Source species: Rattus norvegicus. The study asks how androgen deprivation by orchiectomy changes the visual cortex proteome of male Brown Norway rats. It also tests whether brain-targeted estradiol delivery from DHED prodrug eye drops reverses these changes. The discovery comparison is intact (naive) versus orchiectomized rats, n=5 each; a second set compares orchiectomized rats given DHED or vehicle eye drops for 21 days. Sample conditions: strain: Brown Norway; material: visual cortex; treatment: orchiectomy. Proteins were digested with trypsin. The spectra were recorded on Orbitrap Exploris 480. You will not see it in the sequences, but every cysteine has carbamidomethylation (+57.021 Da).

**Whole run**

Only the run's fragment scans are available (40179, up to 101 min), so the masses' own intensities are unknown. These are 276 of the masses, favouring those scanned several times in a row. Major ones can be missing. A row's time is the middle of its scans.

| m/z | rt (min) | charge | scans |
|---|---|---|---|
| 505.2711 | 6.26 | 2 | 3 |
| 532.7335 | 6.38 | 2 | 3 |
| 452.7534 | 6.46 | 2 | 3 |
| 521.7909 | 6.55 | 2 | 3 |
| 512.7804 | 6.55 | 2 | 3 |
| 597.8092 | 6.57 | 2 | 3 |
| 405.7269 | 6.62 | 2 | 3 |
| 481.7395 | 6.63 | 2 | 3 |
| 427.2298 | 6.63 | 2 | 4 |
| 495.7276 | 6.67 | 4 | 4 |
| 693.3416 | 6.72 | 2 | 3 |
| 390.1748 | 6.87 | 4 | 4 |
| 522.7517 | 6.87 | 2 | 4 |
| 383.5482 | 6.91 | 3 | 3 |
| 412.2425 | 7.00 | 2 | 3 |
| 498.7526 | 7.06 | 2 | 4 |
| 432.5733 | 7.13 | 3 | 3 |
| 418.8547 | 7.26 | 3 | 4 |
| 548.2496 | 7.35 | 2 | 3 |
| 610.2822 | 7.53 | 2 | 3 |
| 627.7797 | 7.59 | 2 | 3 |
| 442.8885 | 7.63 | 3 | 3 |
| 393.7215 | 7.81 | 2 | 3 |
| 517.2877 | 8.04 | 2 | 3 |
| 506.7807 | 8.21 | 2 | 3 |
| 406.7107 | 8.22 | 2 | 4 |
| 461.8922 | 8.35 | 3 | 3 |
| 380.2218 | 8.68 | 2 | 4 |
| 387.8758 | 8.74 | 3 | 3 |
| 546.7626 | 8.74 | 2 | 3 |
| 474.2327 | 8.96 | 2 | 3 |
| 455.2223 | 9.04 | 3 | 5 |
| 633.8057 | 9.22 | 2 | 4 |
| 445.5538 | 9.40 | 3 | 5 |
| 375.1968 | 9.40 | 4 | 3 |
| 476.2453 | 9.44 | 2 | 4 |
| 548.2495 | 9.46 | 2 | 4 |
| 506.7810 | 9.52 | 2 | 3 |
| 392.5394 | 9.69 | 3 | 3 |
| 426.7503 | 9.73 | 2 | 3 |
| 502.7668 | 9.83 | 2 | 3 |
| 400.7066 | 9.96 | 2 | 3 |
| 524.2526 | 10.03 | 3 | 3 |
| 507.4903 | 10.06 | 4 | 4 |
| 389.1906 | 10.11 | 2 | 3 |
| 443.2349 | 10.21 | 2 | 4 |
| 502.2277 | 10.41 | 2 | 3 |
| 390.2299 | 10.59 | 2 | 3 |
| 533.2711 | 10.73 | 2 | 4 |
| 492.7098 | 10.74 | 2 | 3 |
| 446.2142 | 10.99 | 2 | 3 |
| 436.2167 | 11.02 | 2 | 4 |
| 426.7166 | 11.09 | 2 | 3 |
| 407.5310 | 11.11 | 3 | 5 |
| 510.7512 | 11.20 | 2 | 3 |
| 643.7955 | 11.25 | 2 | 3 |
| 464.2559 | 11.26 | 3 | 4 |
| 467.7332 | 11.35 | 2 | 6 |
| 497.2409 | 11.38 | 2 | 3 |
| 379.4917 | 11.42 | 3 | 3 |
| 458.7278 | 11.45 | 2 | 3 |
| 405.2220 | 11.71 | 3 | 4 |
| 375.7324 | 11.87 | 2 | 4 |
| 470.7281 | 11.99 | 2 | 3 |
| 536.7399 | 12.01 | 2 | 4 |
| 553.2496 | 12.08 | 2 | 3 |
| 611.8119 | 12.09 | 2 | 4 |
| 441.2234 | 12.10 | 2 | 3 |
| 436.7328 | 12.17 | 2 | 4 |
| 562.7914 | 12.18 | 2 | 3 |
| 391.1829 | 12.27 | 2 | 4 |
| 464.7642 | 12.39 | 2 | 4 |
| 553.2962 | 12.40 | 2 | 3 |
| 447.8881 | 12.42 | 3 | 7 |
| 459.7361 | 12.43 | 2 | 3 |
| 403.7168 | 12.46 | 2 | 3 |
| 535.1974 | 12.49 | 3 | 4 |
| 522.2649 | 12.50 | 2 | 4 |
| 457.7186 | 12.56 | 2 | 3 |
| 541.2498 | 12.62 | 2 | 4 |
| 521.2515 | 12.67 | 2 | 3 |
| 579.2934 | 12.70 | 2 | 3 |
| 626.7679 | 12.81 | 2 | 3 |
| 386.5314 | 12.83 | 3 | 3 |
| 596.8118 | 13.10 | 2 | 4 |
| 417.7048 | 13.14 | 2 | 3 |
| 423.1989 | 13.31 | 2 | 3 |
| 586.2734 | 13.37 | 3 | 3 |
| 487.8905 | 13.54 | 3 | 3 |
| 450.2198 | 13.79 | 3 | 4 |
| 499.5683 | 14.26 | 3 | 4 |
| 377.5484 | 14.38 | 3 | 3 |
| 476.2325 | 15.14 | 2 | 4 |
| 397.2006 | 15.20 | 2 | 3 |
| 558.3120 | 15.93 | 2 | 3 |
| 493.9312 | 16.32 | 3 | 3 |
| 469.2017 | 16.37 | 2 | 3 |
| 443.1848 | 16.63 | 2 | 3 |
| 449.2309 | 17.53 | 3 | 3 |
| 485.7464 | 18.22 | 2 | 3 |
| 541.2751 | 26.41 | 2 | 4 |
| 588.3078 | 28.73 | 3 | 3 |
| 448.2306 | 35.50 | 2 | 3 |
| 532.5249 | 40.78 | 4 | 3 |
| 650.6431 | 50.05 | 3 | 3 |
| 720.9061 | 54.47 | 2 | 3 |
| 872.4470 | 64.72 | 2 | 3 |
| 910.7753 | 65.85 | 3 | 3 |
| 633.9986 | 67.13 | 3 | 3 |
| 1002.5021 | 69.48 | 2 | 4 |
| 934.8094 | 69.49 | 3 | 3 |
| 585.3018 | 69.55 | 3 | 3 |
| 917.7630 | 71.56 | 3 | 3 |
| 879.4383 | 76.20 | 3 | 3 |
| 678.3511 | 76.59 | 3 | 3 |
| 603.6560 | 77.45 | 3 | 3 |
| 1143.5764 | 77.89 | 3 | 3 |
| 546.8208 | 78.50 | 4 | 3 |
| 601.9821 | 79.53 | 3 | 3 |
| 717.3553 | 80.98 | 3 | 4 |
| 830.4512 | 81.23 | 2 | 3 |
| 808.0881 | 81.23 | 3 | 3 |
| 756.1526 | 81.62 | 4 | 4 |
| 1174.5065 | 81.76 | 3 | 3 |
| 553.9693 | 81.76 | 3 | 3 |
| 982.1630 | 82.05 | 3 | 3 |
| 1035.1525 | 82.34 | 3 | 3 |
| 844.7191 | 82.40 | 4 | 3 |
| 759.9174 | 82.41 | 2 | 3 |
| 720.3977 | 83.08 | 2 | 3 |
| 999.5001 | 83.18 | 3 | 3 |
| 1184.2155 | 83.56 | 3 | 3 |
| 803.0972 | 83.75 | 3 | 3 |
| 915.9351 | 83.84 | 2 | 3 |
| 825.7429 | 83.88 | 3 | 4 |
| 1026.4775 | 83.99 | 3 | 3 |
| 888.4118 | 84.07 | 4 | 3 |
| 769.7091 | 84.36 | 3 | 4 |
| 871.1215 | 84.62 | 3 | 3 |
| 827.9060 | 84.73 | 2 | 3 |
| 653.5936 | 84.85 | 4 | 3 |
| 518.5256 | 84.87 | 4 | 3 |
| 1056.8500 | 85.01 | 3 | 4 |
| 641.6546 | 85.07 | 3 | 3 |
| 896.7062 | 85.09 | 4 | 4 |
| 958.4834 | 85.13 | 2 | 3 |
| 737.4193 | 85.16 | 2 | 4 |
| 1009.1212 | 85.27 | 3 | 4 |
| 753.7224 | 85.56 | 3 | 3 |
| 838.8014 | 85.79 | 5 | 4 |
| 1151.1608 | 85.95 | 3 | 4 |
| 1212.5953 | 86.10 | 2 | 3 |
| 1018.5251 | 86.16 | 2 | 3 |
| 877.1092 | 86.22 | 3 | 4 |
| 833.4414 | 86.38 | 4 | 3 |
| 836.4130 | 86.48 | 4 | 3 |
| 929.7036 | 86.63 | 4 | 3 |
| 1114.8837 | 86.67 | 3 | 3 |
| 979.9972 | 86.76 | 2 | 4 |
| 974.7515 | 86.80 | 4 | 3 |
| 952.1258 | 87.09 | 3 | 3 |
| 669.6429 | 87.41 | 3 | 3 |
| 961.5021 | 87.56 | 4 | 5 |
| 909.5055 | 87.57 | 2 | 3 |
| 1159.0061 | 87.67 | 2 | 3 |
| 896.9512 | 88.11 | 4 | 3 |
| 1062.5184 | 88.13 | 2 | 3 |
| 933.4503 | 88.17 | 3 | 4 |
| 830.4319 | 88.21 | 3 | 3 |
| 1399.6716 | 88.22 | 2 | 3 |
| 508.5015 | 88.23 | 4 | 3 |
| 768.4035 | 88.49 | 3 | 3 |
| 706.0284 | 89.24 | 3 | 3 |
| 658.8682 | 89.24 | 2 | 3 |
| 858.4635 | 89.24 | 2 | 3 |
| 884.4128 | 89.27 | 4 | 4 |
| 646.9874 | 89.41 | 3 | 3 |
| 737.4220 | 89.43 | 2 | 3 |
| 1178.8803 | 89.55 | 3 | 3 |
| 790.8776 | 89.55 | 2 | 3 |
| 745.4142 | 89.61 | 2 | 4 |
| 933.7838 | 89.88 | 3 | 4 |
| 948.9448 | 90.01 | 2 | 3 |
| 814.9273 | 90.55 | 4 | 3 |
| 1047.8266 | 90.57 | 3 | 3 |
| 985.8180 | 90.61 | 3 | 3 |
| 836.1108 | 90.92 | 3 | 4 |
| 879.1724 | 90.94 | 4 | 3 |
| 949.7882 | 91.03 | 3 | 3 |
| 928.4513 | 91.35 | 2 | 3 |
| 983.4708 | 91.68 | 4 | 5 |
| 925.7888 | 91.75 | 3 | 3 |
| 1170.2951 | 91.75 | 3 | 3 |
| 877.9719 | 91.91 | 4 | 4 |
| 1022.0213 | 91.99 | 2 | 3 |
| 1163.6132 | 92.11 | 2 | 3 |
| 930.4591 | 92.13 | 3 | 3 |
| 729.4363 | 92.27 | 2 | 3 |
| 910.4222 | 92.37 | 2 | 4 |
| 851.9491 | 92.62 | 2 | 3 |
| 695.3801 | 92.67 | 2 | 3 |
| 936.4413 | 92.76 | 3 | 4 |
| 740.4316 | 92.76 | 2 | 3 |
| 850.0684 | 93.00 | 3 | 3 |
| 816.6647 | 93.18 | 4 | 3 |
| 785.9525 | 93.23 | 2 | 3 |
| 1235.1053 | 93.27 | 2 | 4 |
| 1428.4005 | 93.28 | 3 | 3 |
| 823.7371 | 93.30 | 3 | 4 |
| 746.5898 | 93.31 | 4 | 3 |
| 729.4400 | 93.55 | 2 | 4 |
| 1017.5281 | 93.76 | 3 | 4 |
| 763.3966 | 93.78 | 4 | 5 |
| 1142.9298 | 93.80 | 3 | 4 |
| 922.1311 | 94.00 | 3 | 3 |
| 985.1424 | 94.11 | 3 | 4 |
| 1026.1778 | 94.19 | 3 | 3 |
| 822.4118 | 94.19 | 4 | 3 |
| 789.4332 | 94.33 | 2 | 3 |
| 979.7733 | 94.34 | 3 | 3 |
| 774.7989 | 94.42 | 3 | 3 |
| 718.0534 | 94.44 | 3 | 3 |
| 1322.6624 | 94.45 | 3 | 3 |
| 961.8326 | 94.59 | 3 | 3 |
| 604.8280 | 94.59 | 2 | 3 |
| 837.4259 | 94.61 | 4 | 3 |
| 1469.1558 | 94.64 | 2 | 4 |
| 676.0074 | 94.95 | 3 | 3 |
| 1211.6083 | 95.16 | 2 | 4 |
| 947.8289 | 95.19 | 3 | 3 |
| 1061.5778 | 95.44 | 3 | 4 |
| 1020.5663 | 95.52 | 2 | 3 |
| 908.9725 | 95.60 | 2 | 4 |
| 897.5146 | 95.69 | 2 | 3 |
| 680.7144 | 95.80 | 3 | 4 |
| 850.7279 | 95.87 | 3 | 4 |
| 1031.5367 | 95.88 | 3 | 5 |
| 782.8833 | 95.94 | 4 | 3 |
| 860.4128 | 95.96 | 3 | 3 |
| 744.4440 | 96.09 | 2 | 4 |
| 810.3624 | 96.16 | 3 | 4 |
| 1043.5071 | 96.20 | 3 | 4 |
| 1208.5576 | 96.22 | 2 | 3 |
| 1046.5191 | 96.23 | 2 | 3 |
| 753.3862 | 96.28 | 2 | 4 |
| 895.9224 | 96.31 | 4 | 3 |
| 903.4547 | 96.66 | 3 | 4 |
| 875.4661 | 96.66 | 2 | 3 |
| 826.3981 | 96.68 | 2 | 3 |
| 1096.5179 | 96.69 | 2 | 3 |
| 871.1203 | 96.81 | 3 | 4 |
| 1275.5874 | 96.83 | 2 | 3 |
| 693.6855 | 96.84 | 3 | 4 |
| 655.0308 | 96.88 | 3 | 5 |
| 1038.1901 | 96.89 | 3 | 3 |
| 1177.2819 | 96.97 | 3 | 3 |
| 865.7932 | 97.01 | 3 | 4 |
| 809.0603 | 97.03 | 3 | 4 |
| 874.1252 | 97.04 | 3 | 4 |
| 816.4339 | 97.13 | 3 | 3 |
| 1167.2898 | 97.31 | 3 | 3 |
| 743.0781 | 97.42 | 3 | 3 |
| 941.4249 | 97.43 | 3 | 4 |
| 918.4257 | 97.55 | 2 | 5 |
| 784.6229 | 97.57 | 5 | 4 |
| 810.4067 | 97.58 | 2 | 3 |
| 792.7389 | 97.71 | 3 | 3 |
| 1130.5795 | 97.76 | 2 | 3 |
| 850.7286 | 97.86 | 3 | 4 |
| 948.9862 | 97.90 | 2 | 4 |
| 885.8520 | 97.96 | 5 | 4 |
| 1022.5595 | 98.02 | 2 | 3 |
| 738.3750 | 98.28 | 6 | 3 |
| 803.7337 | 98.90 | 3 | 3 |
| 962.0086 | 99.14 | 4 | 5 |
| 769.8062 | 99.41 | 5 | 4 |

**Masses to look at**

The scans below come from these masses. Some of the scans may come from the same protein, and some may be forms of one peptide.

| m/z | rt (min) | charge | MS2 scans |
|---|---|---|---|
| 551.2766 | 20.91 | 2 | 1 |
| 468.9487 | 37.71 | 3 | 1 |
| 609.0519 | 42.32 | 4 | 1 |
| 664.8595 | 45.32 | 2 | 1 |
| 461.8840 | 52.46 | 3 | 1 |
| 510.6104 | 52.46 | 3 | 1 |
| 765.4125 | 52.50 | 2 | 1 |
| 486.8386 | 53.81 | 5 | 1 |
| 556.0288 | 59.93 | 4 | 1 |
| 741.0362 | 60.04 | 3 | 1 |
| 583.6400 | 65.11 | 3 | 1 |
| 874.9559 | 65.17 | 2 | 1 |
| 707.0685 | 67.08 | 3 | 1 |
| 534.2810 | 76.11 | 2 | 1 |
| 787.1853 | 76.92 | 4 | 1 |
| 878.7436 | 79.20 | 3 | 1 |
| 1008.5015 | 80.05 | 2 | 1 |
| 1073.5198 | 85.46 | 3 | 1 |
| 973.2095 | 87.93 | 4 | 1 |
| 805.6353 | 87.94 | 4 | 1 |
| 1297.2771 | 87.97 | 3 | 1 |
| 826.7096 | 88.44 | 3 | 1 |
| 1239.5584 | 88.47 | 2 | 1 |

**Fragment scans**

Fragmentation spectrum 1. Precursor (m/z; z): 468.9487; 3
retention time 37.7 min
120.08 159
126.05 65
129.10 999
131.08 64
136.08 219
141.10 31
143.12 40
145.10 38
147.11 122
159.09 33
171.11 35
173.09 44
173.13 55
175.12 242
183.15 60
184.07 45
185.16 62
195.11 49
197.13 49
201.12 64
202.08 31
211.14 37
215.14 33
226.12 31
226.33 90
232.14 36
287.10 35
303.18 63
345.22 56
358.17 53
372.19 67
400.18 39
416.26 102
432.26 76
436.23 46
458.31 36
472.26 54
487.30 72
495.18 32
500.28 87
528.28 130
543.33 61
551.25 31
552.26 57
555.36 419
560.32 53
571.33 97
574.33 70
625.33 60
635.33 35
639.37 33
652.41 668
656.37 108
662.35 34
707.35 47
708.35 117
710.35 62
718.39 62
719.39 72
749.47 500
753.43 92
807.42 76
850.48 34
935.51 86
ID: KGGDGLKPPPIIGR (99%)
Protein: Obg-like ATPase 1 (Ola1, A0JPJ7)
Labelled peaks: 175.12 = y1, 226.12 = b3-NH3, 232.14 = y2, 287.10 = int GGDG, 345.22 = y3, 358.17 = b4, 458.31 = y4, 500.28 = a6, 528.28 = b6, 555.36 = y5, 652.41 = y6, 656.37 = b7, 749.47 = y7, 753.43 = b8, 850.48 = b9
Looks chimeric with: KPM[Oxidation]VVLGSSALQR, charge 3, m/z 467.93; its peaks: 303.18 = y2, 416.26 = y3, 472.26 = b4, 487.30 = y4, 571.33 = b5, 574.33 = y5, 718.39 = y7

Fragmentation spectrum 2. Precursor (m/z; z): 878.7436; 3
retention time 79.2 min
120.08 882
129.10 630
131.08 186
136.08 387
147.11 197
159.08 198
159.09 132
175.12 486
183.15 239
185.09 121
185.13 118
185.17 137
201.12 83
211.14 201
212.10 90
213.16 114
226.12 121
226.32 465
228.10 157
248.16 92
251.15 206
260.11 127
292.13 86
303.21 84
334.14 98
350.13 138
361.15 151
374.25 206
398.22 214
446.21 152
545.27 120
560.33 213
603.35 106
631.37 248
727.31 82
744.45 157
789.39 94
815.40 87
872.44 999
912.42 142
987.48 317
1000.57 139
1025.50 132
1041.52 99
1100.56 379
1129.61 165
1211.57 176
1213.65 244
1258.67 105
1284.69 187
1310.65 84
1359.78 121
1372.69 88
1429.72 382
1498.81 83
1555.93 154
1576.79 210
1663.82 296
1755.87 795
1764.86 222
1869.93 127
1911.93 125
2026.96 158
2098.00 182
ID: ASSSGFADFTSFGNEEQQLAWAKR (99%)
Protein: Epidermal growth factor receptor substrate 15-like 1 (Eps15l1, A0A8I6A726)
Labelled peaks: 120.08 = imm(F), 131.08 = a2, 159.08 = b2, 159.09 = imm(W), 175.12 = y1, 228.10 = b3-H2O, 292.13 = int SGF, 303.21 = y2, 334.14 = int FAD, 374.25 = y3, 560.33 = y4, 631.37 = y5, 744.45 = y6, 1000.57 = y8, 1129.61 = y9, 1258.67 = y10, 1372.69 = y11, 1429.72 = y12, 1576.79 = y13, 1663.82 = y14, 1764.86 = y15, 1911.93 = y16, 2026.96 = y17, 2098.00 = y18

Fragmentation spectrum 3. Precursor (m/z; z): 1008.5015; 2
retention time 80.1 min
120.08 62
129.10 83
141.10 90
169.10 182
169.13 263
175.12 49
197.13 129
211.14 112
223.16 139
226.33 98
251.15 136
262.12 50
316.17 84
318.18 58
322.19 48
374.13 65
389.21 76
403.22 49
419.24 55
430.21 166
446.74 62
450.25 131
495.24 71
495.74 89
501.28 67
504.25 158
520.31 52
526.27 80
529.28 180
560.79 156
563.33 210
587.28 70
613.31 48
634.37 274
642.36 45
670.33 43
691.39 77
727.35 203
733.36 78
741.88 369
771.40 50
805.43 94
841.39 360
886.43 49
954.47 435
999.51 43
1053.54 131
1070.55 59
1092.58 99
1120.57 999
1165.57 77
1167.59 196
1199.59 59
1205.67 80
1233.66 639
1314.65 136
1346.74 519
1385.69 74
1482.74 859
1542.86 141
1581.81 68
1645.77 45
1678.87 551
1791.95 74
ID: GVLTGPEYEALDALPDAER (90%)
Protein: Nucleolar protein 3 (Nol3, Q62881)
Labelled peaks: 129.10 = a2, 175.12 = y1, 587.28 = y5, 771.40 = y7, 886.43 = y8, 999.51 = y9, 1070.55 = y10, 1199.59 = y11, 1645.77 = y15
Looks chimeric with: HIAQLAGNSDLILPVPAFNVINGGSHAGNK, charge 3, m/z 1008.87; its peaks: 251.15 = b2, 318.18 = y3, 322.19 = b3, 389.21 = y4, 450.25 = b4, 526.27 = y5, 563.33 = b5, 613.31 = y6, 634.37 = b6, 670.33 = y7, 691.39 = b7, 727.35 = y8, 805.43 = b8, 841.39 = y9, 954.47 = y10, 1053.54 = y11, 1120.57 = b11, 1167.59 = y12, 1233.66 = b12, 1314.65 = y13, 1346.74 = b13, 1385.69 = y14, 1482.74 = y15, 1542.86 = b15, 1581.81 = y16, 1678.87 = y17, 1791.95 = y18

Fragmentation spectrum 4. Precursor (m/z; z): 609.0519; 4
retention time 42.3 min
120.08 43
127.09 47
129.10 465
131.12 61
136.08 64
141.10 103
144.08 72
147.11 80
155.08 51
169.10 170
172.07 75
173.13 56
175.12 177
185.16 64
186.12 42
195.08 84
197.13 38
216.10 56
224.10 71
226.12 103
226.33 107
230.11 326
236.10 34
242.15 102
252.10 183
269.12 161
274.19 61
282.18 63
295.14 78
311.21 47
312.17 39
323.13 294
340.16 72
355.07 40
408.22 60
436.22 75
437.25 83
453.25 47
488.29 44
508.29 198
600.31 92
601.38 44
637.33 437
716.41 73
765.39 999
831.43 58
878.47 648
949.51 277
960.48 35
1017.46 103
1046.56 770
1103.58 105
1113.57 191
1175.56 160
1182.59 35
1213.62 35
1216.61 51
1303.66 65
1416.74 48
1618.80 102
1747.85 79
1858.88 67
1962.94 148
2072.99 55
ID: TQIQSQESDLKSQEDDLNRAK (99%)
Protein: Epidermal growth factor receptor substrate 15-like 1 (Eps15l1, A0A8I6A726)
Labelled peaks: 129.10 = y1-H2O, 147.11 = y1, 230.11 = b2, 453.25 = b4-H2O, 488.29 = y4, 601.38 = y5, 716.41 = y6, 831.43 = y7, 960.48 = y8, 1175.56 = y10, 1303.66 = y11, 1416.74 = y12, 1618.80 = y14, 1747.85 = y15, 1858.88 = y16-NH3, 1962.94 = y17, 2072.99 = y18-H2O
Looks chimeric with: NGPALQEAYVR, charge 2, m/z 609.32; its peaks: 172.07 = b2, 175.12 = y1, 269.12 = b3, 274.19 = y2, 340.16 = b4, 437.25 = y3, 508.29 = y4, 637.33 = y5, 765.39 = y6, 878.47 = y7, 949.51 = y8, 1046.56 = y9, 1103.58 = y10

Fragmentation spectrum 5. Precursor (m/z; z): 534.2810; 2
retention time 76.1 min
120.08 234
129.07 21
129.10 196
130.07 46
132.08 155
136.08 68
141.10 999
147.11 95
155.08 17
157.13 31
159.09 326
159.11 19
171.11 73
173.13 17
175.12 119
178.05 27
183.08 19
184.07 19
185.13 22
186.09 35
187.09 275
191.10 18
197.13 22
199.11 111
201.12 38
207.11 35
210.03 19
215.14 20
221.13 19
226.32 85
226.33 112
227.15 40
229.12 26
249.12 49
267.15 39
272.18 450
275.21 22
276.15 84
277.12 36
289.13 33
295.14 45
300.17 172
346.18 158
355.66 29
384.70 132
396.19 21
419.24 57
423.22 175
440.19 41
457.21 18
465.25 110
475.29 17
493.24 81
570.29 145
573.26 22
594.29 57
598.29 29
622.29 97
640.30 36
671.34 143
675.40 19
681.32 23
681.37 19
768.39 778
ID: LWPTFFEK (99%)
Protein: aldose reductase (rCG_27939, A6IEL9)
Labelled peaks: 120.08 = imm(F), 129.10 = y1-H2O, 147.11 = y1, 159.09 = imm(W), 171.11 = int PT-CO, 199.11 = int PT, 221.13 = int TF-CO, 249.12 = int TF, 267.15 = int FF-CO, 272.18 = a2, 276.15 = y2, 277.12 = int FE, 295.14 = int FF, 300.17 = b2, 346.18 = int PTF, 384.70 = y6++, 396.19 = int TFF, 423.22 = y3, 493.24 = int PTFF, 570.29 = y4, 622.29 = int PTFFE, 671.34 = y5, 768.39 = y6

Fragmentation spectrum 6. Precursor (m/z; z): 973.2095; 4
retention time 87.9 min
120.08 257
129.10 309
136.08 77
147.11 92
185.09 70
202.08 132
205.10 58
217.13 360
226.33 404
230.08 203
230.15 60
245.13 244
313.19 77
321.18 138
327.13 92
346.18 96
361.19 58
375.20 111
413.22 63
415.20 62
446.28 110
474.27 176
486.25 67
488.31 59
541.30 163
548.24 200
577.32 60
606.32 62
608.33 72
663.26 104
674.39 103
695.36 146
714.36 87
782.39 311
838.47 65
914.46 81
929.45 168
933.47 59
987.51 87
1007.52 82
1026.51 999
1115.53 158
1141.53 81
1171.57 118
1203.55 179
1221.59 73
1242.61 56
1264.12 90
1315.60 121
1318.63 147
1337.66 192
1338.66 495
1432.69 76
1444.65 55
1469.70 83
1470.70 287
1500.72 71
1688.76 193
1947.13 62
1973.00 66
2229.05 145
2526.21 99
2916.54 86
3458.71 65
ID: NDPFTSDPFTKNPSLPSKLDPFESSDPFSSSSISSK (90%)
Protein: Epidermal growth factor receptor substrate 15-like 1 (Eps15l1, A0A8I6A726)
Labelled peaks: 120.08 = imm(F), 129.10 = y1-H2O, 147.11 = y1, 202.08 = a2, 230.08 = b2, 313.19 = int PSK, 321.18 = y3, 327.13 = b3, 346.18 = int PFT, 474.27 = int PFTK, 541.30 = int PSKLD, 548.24 = int PFTSD, 608.33 = y6, 663.26 = int PFESSD, 695.36 = y7, 782.39 = y8, 929.45 = y9, 1026.51 = y10, 1141.53 = y11, 1171.57 = y22++, 1315.60 = y13, 1444.65 = y14, 1688.76 = y16, 2229.05 = y21, 2526.21 = y24

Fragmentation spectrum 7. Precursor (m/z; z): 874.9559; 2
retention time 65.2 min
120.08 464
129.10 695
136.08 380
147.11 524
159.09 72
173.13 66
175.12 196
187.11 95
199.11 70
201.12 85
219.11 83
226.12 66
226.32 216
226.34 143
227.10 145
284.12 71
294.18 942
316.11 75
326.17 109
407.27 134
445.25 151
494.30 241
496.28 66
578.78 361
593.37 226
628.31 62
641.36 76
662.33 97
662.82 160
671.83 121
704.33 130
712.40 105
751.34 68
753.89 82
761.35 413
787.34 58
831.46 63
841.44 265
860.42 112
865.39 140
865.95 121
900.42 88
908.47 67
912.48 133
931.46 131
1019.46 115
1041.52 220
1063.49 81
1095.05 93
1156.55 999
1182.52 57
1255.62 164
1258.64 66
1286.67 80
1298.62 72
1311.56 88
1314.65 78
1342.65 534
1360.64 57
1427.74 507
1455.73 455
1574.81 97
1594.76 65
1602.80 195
ID: IERELAEAEDVSIFK (99%)
Protein: ATP synthase F(0) complex subunit e, mitochondrial (Atp5me, P29419)
Labelled peaks: 120.08 = imm(F), 129.10 = y1-H2O, 147.11 = y1, 173.13 = int SI-CO, 187.11 = int VS, 201.12 = int SI, 294.18 = y2, 316.11 = int AED, 407.27 = y3, 494.30 = y4, 578.78 = b10++, 593.37 = y5, 628.31 = b11++, 641.36 = b5, 662.82 = b12-H2O++, 671.83 = b12++, 712.40 = b6, 753.89 = y13++, 841.44 = b7, 865.95 = p-H2O++, 908.47 = y8, 912.48 = b8, 1041.52 = b9, 1156.55 = b10, 1255.62 = b11, 1314.65 = a12, 1342.65 = b12, 1427.74 = a13, 1455.73 = b13, 1574.81 = a14, 1602.80 = b14
Looks chimeric with: KCFSIDNPGYEPEVVAVHPGGDTVAVGGSDGNVR, charge 4, m/z 875.67; its peaks: 175.12 = y1, 445.25 = y4, 704.33 = y7, 751.34 = b6, 761.35 = y8, 860.42 = y9, 865.39 = b7, 931.46 = y10, 1019.46 = b9, 1182.52 = b10, 1311.56 = b11, 1360.64 = y15, 1594.76 = y17

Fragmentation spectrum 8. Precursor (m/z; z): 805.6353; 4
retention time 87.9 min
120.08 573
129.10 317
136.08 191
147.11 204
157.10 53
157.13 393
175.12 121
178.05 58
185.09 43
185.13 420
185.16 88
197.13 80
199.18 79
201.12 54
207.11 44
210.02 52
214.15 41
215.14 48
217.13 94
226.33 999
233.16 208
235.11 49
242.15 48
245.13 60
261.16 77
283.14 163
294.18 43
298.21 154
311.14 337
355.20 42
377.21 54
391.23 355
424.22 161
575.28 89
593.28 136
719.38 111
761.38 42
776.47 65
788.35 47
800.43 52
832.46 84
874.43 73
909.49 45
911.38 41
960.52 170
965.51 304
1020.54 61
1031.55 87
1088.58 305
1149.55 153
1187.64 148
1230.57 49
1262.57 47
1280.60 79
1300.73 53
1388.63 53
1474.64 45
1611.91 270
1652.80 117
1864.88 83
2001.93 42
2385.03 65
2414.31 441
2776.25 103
ID: ALLFSNN[Deamidated]SQELHPDPFQAEDPFKSDPFK (40%) / ALLFSN[Deamidated]NSQELHPDPFQAEDPFKSDPFK (30%) / ALLFSNNSQ[Deamidated]ELHPDPFQAEDPFKSDPFK (15%) / something unlisted (15%)
The doubt is over which residue is modified.
Protein: Epidermal growth factor receptor substrate 15-like 1 (Eps15l1, A0A8I6A726)
Labelled peaks for the leading candidate: 120.08 = imm(F), 129.10 = y1-H2O, 147.11 = y1, 157.13 = a2, 185.13 = b2, 294.18 = y2, 298.21 = b3, 391.23 = y3, 575.28 = y5-H2O, 761.38 = b7, 965.51 = y8, 1280.60 = y11, 1652.80 = y14, 1864.88 = y16, 2001.93 = y17

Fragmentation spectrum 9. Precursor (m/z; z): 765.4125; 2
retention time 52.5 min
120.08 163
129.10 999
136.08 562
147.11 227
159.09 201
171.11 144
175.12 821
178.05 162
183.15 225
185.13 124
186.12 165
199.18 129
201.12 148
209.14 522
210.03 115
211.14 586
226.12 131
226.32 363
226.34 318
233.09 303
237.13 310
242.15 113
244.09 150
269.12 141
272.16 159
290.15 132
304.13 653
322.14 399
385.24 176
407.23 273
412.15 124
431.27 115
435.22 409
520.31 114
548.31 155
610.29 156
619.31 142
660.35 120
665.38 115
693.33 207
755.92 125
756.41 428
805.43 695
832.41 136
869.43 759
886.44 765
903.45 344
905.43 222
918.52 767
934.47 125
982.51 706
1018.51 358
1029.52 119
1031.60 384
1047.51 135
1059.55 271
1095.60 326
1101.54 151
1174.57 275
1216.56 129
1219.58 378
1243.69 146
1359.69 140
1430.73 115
ID: YSALILGM[Oxidation]AYGAKR (99%)
Protein: ATP synthase F(0) complex subunit e, mitochondrial (Atp5me, P29419)
Labelled peaks: 136.08 = imm(Y), 175.12 = y1, 233.09 = b2-H2O, 272.16 = int SAL, 304.13 = b3-H2O, 322.14 = b3, 385.24 = int SALI, 407.23 = a4, 431.27 = y4, 435.22 = b4, 520.31 = a5, 548.31 = b5, 756.41 = p-H2O++, 805.43 = y8-CH4SO, 869.43 = y8, 918.52 = y9-CH4SO, 982.51 = y9, 1031.60 = y10-CH4SO, 1095.60 = y10

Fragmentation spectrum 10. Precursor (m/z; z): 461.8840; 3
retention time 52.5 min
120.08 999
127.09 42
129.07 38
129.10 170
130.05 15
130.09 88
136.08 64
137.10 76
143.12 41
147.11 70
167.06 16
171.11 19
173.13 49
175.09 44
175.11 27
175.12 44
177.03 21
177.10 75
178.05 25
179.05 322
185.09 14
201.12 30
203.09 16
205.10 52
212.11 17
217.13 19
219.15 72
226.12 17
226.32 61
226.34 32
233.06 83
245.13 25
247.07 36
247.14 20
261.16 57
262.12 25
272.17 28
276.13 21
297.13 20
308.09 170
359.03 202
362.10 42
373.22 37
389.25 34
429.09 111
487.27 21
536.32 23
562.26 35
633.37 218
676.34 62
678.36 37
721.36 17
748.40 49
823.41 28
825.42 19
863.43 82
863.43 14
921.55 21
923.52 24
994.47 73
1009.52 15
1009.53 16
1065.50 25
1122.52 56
ID: GGFGAMDDPFKNK (99%)
Protein: Epidermal growth factor receptor substrate 15-like 1 (Eps15l1, A0A8I6A726)
Labelled peaks: 120.08 = imm(F), 129.07 = int GA, 129.10 = y1-H2O, 130.09 = y1-NH3, 147.11 = y1, 175.09 = int AM-CO, 177.10 = int GF-CO, 203.09 = int AM, 205.10 = int GF, 217.13 = int PF-CO, 245.13 = int PF, 247.07 = int MD, 261.16 = y2, 262.12 = b3, 276.13 = int FGA, 362.10 = int MDD, 373.22 = int PFK, 389.25 = y3, 487.27 = int PFKN, 536.32 = y4, 633.37 = y5, 748.40 = y6, 863.43 = y7, 994.47 = y8, 1065.50 = y9, 1122.52 = y10

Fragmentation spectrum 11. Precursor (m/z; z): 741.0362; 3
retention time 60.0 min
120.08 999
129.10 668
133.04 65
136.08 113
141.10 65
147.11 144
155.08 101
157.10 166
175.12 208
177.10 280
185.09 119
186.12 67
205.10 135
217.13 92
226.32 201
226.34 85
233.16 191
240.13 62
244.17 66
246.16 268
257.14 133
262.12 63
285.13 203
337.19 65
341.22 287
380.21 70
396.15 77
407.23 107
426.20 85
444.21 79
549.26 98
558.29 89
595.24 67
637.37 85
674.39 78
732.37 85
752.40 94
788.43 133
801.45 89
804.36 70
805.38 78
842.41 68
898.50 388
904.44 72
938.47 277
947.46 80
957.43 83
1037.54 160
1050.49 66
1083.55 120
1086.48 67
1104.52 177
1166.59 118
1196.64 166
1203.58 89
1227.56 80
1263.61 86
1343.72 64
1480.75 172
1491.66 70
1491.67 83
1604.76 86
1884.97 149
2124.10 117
ID: GFGDPFSGKDPFAPSSSAKPPK (90%)
Protein: Epidermal growth factor receptor substrate 15-like 1 (Eps15l1, A0A8I6A726)
Labelled peaks: 120.08 = imm(F), 129.10 = y1-H2O, 147.11 = y1, 177.10 = a2, 205.10 = b2, 244.17 = y2, 262.12 = b3, 341.22 = y3, 558.29 = int PSSSAK, 801.45 = y8, 898.50 = y9, 1196.64 = y12-NH3
Looks chimeric with: FLEEHPGGEEVLREQAGGDATENFEDVGHSTDAR, charge 5, m/z 740.54; its peaks: 175.12 = y1, 246.16 = y2, 549.26 = y5, 842.41 = y8, 957.43 = y9, 1086.48 = y10

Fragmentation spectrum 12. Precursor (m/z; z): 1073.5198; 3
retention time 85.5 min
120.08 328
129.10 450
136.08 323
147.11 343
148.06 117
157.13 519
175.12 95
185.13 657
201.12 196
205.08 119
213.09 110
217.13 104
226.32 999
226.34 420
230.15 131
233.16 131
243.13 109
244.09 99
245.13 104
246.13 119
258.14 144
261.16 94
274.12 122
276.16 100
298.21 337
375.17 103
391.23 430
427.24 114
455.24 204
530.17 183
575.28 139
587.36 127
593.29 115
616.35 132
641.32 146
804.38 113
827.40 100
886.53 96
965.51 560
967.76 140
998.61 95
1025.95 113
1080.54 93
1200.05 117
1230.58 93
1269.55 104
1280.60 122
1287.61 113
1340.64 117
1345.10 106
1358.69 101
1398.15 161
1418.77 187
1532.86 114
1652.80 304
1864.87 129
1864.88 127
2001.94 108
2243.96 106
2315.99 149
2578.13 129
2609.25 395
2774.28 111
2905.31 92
ID: ALLFSNNSQELHPDPFQAEDPFKSDPFK (90%)
Protein: Epidermal growth factor receptor substrate 15-like 1 (Eps15l1, A0A8I6A726)
Labelled peaks: 120.08 = imm(F), 129.10 = y1-H2O, 147.11 = y1, 157.13 = a2, 185.13 = b2, 298.21 = b3, 391.23 = y3, 575.28 = y5-H2O, 593.29 = y5, 965.51 = y8, 1080.54 = y9, 1652.80 = y14, 1864.87 = y16, 2001.94 = y17, 2609.25 = b23-NH3, 2774.28 = y24
Looks chimeric with: CLTKLPEGTTYEEYLGAEYLQAVGNIRK, charge 3, m/z 1072.88; its peaks: 274.12 = b2, 375.17 = b3, 587.36 = y5, 616.35 = b5, 998.61 = y9, 1418.77 = y13

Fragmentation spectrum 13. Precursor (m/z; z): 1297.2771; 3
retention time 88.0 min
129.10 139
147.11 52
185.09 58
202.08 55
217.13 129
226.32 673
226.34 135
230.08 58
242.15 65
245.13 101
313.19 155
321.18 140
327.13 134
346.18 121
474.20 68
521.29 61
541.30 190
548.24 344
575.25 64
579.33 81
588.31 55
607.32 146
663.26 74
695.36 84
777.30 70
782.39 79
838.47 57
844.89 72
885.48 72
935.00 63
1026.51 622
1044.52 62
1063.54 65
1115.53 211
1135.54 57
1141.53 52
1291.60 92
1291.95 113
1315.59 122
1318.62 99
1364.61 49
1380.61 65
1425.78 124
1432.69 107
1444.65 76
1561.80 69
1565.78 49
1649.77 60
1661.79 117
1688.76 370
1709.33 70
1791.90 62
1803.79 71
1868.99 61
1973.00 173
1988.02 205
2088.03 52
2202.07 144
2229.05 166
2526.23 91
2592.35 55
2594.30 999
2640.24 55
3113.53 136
Same neutral mass as scan 6, in a different charge state and at about the same time. Shared peaks include that scan's y8, y10, y11, y13, y14, y16, y21 and y24.
ID: NDPFTSDPFTKNPSLPSKLDPFESSDPFSSSSISSK (99%)
Protein: Epidermal growth factor receptor substrate 15-like 1 (Eps15l1, A0A8I6A726)
Labelled peaks: 129.10 = y1-H2O, 147.11 = y1, 202.08 = a2, 230.08 = b2, 313.19 = int PSK, 321.18 = y3, 327.13 = b3, 346.18 = int PFT, 474.20 = b4, 521.29 = y5, 541.30 = int PSKLD, 548.24 = int PFTSD, 575.25 = b5, 588.31 = int PFTKN, 663.26 = int PFESSD, 695.36 = y7, 777.30 = b7, 782.39 = y8, 844.89 = y16++, 1026.51 = y10, 1141.53 = y11, 1291.60 = p-NH3+++, 1315.59 = y13, 1364.61 = b12, 1444.65 = y14, 1649.77 = y31-NH3++, 1661.79 = b15, 1688.76 = y16, 1803.79 = y17, 2202.07 = b20, 2229.05 = y21, 2526.23 = y24, 3113.53 = y29

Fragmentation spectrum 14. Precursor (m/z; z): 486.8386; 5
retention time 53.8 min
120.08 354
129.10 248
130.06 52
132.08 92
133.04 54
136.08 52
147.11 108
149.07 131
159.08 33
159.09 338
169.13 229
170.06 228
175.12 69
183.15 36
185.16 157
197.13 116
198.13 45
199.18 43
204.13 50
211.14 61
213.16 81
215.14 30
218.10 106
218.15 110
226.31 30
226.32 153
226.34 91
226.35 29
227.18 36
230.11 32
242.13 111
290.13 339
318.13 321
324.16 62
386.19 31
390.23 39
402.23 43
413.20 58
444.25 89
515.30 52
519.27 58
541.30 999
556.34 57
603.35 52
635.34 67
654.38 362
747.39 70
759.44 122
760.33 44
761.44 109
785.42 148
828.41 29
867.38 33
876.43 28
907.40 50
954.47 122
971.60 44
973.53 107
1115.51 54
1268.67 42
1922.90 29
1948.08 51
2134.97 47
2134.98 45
ID: VPVPDERFDFLCQCHKPASK (90%)
Protein: Obg-like ATPase 1 (Ola1, A0JPJ7)
Labelled peaks: 120.08 = imm(F), 129.10 = y1-H2O, 133.04 = imm(C(cam)), 147.11 = y1, 169.13 = a2, 197.13 = b2, 402.23 = y4, 1115.51 = y9, 1922.90 = y15, 2134.98 = y17
Looks chimeric with: WMIPPEAK, charge 2, m/z 486.25; its peaks: 218.15 = y2, 318.13 = b2, 444.25 = y4, 541.30 = y5, 654.38 = y6, 785.42 = y7

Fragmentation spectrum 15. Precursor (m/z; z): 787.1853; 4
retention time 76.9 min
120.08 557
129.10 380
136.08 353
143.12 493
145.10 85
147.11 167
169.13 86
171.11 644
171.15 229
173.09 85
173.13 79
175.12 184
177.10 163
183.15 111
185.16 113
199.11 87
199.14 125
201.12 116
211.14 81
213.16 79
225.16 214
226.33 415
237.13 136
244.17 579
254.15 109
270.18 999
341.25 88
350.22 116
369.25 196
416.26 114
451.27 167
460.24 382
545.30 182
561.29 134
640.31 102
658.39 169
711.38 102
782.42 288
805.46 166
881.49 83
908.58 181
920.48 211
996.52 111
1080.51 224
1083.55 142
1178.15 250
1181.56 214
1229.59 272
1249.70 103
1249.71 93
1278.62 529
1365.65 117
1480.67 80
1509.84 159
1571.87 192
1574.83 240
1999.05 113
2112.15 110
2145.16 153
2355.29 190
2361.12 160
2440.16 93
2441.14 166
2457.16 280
ID: GIVVTAYSPLGSPDRPSAKPEDPVLLEIPK (90%)
Protein: aldose reductase (rCG_27939, A6IEL9)
Labelled peaks: 129.10 = y1-H2O, 136.08 = imm(Y), 143.12 = a2, 147.11 = y1, 171.11 = b2, 244.17 = y2, 270.18 = b3, 341.25 = a4, 369.25 = b4, 908.58 = y8, 1178.15 = y22++, 1249.70 = y11, 2145.16 = y20, 2355.29 = y22
Looks chimeric with: VHLTPYAVDSPTCDFLELQR, charge 3, m/z 787.72; its peaks: 175.12 = y1, 237.13 = b2, 350.22 = b3, 416.26 = y3, 451.27 = b4, 545.30 = y4, 658.39 = y5, 711.38 = b6, 782.42 = b7, 805.46 = y6, 881.49 = b8, 920.48 = y7, 996.52 = b9, 1080.51 = y8, 1083.55 = b10, 1181.56 = y9, 1278.62 = y10, 1365.65 = y11, 1480.67 = y12

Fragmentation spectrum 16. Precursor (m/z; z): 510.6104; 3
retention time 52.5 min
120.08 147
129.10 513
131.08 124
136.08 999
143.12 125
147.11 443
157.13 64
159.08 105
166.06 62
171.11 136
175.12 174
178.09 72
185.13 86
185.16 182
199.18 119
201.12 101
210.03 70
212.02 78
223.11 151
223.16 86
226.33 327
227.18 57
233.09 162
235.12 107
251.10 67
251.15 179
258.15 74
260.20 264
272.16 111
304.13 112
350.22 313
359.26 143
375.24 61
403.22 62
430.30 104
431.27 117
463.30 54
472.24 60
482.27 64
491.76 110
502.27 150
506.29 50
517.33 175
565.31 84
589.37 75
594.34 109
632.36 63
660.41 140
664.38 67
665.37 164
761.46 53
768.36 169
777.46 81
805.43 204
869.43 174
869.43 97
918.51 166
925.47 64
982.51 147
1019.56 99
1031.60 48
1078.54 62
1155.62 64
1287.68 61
Same neutral mass as scan 9, in a different charge state and at about the same time. Recurring here: scan 9's y1, y4, y8 and y9.
ID: YSALILGM[Oxidation]AYGAKR (99%)
Protein: ATP synthase F(0) complex subunit e, mitochondrial (Atp5me, P29419)
Labelled peaks: 136.08 = imm(Y), 175.12 = y1, 223.11 = a2, 233.09 = b2-H2O, 251.10 = b2, 272.16 = int SAL, 304.13 = b3-H2O, 431.27 = y4, 491.76 = y9++, 594.34 = y5, 665.37 = y6, 805.43 = y8-CH4SO, 869.43 = y8, 918.51 = y9-CH4SO, 982.51 = y9, 1031.60 = y10-CH4SO
Looks chimeric with: VIHLSNLPHSGYSDSAVLK, charge 4, m/z 510.02; its peaks: 147.11 = y1, 260.20 = y2, 350.22 = b3, 359.26 = y3, 430.30 = y4, 463.30 = b4, 517.33 = y5, 632.36 = y6, 664.38 = b6, 777.46 = b7, 1155.62 = b11

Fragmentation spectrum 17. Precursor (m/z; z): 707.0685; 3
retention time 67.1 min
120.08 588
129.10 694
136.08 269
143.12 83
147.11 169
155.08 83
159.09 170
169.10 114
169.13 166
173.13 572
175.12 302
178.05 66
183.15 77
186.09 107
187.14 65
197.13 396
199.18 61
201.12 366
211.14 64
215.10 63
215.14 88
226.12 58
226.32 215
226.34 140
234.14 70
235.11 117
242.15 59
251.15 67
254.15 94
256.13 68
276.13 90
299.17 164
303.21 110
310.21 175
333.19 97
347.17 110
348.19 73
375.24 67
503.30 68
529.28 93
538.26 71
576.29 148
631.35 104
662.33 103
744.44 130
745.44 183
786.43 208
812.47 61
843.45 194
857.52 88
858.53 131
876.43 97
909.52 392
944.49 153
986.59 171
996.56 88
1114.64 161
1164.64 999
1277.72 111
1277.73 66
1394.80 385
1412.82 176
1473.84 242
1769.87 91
ID: TVFAGAVPVLPASPPPKDSLR (99%)
Protein: Epidermal growth factor receptor substrate 15-like 1 (Eps15l1, A0A8I6A726)
Labelled peaks: 120.08 = imm(F), 173.13 = a2, 175.12 = y1, 201.12 = b2, 256.13 = int PAS, 276.13 = int FAG, 299.17 = int AGAV, 310.21 = int PVL, 347.17 = int FAGA, 348.19 = b3, 375.24 = y3, 529.28 = b6-H2O, 909.52 = y8, 996.56 = y9, 1164.64 = y11, 1277.72 = y12, 1473.84 = y14

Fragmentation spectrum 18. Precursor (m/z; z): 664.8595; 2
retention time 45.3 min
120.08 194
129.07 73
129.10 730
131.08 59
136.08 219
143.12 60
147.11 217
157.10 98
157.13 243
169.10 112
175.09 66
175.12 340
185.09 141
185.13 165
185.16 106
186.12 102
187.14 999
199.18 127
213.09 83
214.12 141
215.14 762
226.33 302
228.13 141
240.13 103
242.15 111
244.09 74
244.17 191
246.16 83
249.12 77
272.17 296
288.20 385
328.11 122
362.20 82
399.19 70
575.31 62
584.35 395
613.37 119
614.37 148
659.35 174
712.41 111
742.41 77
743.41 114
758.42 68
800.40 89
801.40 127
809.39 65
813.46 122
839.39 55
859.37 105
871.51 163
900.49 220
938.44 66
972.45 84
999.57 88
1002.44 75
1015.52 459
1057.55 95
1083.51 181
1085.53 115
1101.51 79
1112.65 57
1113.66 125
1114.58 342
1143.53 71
ID: TLVDSTQPLQAR (99%)
Protein: Deoxyhypusine hydroxylase (Dohh, Q5PPJ4)
Labelled peaks: 175.12 = y1, 187.14 = a2, 215.14 = b2, 246.16 = y2, 584.35 = y5, 712.41 = y6, 813.46 = y7, 900.49 = y8, 1015.52 = y9, 1114.58 = y10

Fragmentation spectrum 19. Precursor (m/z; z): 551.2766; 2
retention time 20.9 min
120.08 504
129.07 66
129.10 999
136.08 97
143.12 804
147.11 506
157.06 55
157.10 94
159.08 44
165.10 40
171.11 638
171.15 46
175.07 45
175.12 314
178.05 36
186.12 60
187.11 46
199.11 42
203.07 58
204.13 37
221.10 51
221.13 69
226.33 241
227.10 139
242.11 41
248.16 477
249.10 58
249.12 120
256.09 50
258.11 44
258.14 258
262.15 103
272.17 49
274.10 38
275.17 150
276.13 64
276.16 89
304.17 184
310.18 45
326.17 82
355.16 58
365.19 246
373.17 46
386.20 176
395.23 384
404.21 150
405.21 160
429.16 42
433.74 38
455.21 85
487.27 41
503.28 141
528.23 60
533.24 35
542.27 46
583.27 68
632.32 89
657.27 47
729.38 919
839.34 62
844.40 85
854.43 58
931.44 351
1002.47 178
ID: VASDPEVEQK (99%)
Protein: Anillin, actin binding protein (Anln, A0A8I6AE50)
Labelled peaks: 129.10 = y1-H2O, 143.12 = a2, 147.11 = y1, 159.08 = int AS, 171.11 = b2, 175.07 = int SD-CO, 199.11 = int PE-CO, 203.07 = int SD, 227.10 = int PE, 256.09 = int ASD-H2O, 258.11 = int EQ, 258.14 = b3, 274.10 = int ASD, 275.17 = y2, 326.17 = int PEV, 355.16 = b4-H2O, 365.19 = y6++, 373.17 = b4, 386.20 = y3-H2O, 404.21 = y3, 429.16 = int SDPE, 455.21 = int PEVE, 503.28 = y4, 542.27 = p-H2O++, 583.27 = int PEVEQ, 729.38 = y6, 844.40 = y7, 931.44 = y8, 1002.47 = y9

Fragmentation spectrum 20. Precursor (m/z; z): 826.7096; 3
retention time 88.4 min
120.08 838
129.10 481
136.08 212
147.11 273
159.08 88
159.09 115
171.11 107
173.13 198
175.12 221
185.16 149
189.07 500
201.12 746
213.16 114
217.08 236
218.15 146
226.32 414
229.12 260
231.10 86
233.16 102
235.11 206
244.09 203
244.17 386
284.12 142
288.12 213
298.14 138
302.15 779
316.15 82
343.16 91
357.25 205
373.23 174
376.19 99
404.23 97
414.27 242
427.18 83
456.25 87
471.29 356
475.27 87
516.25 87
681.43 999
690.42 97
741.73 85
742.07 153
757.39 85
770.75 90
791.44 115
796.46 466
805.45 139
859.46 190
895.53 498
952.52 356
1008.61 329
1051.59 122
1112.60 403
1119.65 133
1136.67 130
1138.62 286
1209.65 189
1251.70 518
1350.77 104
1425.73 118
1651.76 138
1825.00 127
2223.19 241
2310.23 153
Compared with scan 2, the neutral mass is about 156.10 Da lighter. Shared peaks include scan 2's b2. Moved by the same mass: scan 2's y2 to 147.11 (y1 here), y3 to 218.15 (y2 here), y4 to 404.23 (y3 here), y5 to 475.27 (y4 here).
ID: ASSSGFADFTSFGNEEQQLAWAK (60%) / something unlisted (40%)
Protein: Epidermal growth factor receptor substrate 15-like 1 (Eps15l1, A0A8I6A726), if the peptide is right
Labelled peaks: 120.08 = imm(F), 129.10 = y1-H2O, 147.11 = y1, 159.08 = b2, 159.09 = imm(W), 201.12 = y2-NH3, 218.15 = y2, 404.23 = y3, 475.27 = y4
Looks chimeric with: MGLVDQLVDPLGPGIK, charge 2, m/z 826.45; its peaks: 189.07 = b2, 302.15 = b3, 414.27 = y4, 471.29 = y5, 516.25 = b5, 681.43 = y7, 757.39 = b7, 796.46 = y8, 895.53 = y9, 1008.61 = y10, 1136.67 = y11, 1251.70 = y12, 1350.77 = y13

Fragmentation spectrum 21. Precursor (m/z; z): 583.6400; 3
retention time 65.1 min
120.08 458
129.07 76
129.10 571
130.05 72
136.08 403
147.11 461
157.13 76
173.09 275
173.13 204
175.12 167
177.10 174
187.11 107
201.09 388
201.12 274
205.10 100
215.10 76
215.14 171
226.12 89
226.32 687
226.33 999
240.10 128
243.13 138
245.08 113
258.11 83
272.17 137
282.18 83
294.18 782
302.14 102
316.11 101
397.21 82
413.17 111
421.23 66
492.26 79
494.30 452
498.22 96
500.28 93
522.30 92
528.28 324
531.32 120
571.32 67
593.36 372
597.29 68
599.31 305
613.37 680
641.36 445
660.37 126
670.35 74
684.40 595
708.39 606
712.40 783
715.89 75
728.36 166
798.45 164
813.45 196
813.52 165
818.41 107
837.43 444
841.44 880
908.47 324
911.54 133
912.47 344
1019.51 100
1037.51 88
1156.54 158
The same neutral mass as scan 7, in a different charge state and at about the same time. The peaks in common include scan 7's b7, b8, b10, y1, y2, y4, y5 and y8.
ID: IERELAEAEDVSIFK (99%)
Protein: ATP synthase F(0) complex subunit e, mitochondrial (Atp5me, P29419)
Labelled peaks: 120.08 = imm(F), 129.10 = y1-H2O, 147.11 = y1, 173.09 = int AE-CO, 173.13 = int SI-CO, 187.11 = int VS, 201.09 = int AE, 201.12 = int SI, 215.10 = int DV, 215.14 = a2, 243.13 = b2, 245.08 = int ED, 294.18 = y2, 302.14 = int DVS, 316.11 = int AED, 421.23 = b7++, 494.30 = y4, 500.28 = a4, 528.28 = b4, 593.36 = y5, 613.37 = a5, 641.36 = b5, 684.40 = a6, 708.39 = y6, 712.40 = b6, 813.45 = a7, 818.41 = y14++, 837.43 = y7, 841.44 = b7, 908.47 = y8, 912.47 = b8, 1019.51 = y9-H2O, 1037.51 = y9, 1156.54 = b10

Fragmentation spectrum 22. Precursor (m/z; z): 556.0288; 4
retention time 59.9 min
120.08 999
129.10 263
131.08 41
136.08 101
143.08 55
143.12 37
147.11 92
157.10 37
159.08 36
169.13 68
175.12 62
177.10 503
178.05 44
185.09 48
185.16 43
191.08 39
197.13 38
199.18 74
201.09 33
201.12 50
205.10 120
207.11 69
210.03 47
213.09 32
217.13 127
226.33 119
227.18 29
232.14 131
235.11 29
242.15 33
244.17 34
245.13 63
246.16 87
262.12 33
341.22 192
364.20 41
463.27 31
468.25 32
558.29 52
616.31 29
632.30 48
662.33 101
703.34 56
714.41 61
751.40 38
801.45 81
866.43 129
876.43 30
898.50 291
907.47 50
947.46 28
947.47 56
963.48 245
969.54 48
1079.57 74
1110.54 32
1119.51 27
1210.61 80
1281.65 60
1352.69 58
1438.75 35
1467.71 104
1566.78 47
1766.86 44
The same neutral mass as scan 11, in a different charge state and at about the same time. Recurring here: scan 11's b2, b3, y1, y2, y3, y8 and y9.
ID: GFGDPFSGKDPFAPSSSAKPPK (90%)
Protein: Epidermal growth factor receptor substrate 15-like 1 (Eps15l1, A0A8I6A726)
Labelled peaks: 120.08 = imm(F), 129.10 = y1-H2O, 131.08 = int SA-CO, 147.11 = y1, 157.10 = int PS-CO, 159.08 = int SA, 177.10 = a2, 185.09 = int PS, 205.10 = b2, 207.11 = int FS-CO, 213.09 = int DP, 217.13 = int PF-CO, 235.11 = int FS, 244.17 = y2, 245.13 = int PF, 262.12 = b3, 341.22 = y3, 558.29 = int PSSSAK, 632.30 = int PFSGKD, 714.41 = y7, 801.45 = y8, 898.50 = y9, 969.54 = y10

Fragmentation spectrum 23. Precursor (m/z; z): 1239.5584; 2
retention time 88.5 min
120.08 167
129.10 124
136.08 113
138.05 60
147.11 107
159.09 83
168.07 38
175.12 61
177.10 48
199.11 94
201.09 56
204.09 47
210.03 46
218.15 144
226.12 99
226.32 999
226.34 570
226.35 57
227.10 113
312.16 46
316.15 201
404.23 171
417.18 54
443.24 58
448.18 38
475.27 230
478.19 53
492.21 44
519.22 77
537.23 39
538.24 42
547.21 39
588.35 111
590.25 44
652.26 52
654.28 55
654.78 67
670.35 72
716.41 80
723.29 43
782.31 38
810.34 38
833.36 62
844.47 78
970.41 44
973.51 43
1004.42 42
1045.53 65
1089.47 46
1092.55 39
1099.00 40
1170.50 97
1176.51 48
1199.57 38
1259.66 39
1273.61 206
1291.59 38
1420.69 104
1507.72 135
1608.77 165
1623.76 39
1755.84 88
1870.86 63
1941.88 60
Relative to scan 2, this peptide measures about 156.11 Da lighter. Shifted by that mass: scan 2's y2 to 147.11 (y1 here), y3 to 218.15 (y2 here), y4 to 404.23 (y3 here), y5 to 475.27 (y4 here), y6 to 588.35 (y5 here).
ID: ASSSGFADFTSFGNEEQQLAWAK (99%)
Protein: Epidermal growth factor receptor substrate 15-like 1 (Eps15l1, A0A8I6A726)
Labelled peaks: 120.08 = imm(F), 129.10 = y1-H2O, 147.11 = y1, 159.09 = imm(W), 218.15 = y2, 404.23 = y3, 448.18 = int FGNE, 475.27 = y4, 519.22 = b6-H2O, 537.23 = b6, 588.35 = y5, 590.25 = b7-H2O, 716.41 = y6, 723.29 = b8, 844.47 = y7, 973.51 = y8, 1199.57 = y10-NH3, 1273.61 = y11, 1420.69 = y12, 1507.72 = y13, 1608.77 = y14, 1755.84 = y15, 1870.86 = y16, 1941.88 = y17

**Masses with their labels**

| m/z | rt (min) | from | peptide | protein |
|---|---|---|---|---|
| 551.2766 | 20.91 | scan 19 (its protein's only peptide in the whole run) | VASDPEVEQK | Anln (rests on one peptide) |
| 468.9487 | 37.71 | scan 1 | KGGDGLKPPPIIGR | Ola1 |
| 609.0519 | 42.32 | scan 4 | TQIQSQESDLKSQEDDLNRAK | Eps15l1 |
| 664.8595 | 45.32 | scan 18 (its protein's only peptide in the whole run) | TLVDSTQPLQAR | Dohh (rests on one peptide) |
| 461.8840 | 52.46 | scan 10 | GGFGAMDDPFKNK | Eps15l1 |
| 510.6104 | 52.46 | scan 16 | YSALILGM[Oxidation]AYGAKR | Atp5me |
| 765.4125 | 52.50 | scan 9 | YSALILGM[Oxidation]AYGAKR | Atp5me |
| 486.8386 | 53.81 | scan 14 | VPVPDERFDFLCQCHKPASK | Ola1 |
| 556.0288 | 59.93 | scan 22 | GFGDPFSGKDPFAPSSSAKPPK | Eps15l1 |
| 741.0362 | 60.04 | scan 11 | GFGDPFSGKDPFAPSSSAKPPK | Eps15l1 |
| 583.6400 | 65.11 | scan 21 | IERELAEAEDVSIFK | Atp5me |
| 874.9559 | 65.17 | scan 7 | IERELAEAEDVSIFK | Atp5me |
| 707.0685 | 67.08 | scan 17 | TVFAGAVPVLPASPPPKDSLR | Eps15l1 |
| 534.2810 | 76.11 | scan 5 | LWPTFFEK | aldose reductase (A6IEL9) |
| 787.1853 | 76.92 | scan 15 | GIVVTAYSPLGSPDRPSAKPEDPVLLEIPK | aldose reductase (A6IEL9) |
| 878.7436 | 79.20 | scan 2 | ASSSGFADFTSFGNEEQQLAWAKR | Eps15l1 |
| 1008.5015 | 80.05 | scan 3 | GVLTGPEYEALDALPDAER | Nol3 |
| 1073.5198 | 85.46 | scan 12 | ALLFSNNSQELHPDPFQAEDPFKSDPFK | Eps15l1 |
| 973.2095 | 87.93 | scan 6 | NDPFTSDPFTKNPSLPSKLDPFESSDPFSSSSISSK | Eps15l1 |
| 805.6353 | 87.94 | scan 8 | ALLFSNN[Deamidated]SQELHPDPFQAEDPFKSDPFK (site uncertain) | Eps15l1 |
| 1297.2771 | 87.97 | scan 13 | NDPFTSDPFTKNPSLPSKLDPFESSDPFSSSSISSK | Eps15l1 |
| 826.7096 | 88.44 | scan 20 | ASSSGFADFTSFGNEEQQLAWAK (uncertain) | Eps15l1, if the peptide is right |
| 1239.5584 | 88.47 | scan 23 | ASSSGFADFTSFGNEEQQLAWAK | Eps15l1 |

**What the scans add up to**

- Scans 1 and 14: 2 peptides of Obg-like ATPase 1 (Ola1, A0JPJ7). These scans cover residues 5-18 and 64-83 of its 396 residues.
- Scans 2, 4, 6, 8, 10, 11, 12, 13, 17, 22 and 23: 8 peptides of Epidermal growth factor receptor substrate 15-like 1 (Eps15l1, A0A8I6A726). These scans cover residues 217-237, 482-502, 592-632, 684-719 and 846-891 of its 925 residues. Scan 20 may belong here too.
- Scans 5 and 15: 2 peptides of aldose reductase (rCG_27939, A6IEL9). These scans cover residues 51-58 and 176-205 of its 288 residues.
- Scans 7, 9, 16 and 21: 2 peptides of ATP synthase F(0) complex subunit e, mitochondrial (Atp5me, P29419). These scans cover residues 16-29 and 57-71 of its 71 residues.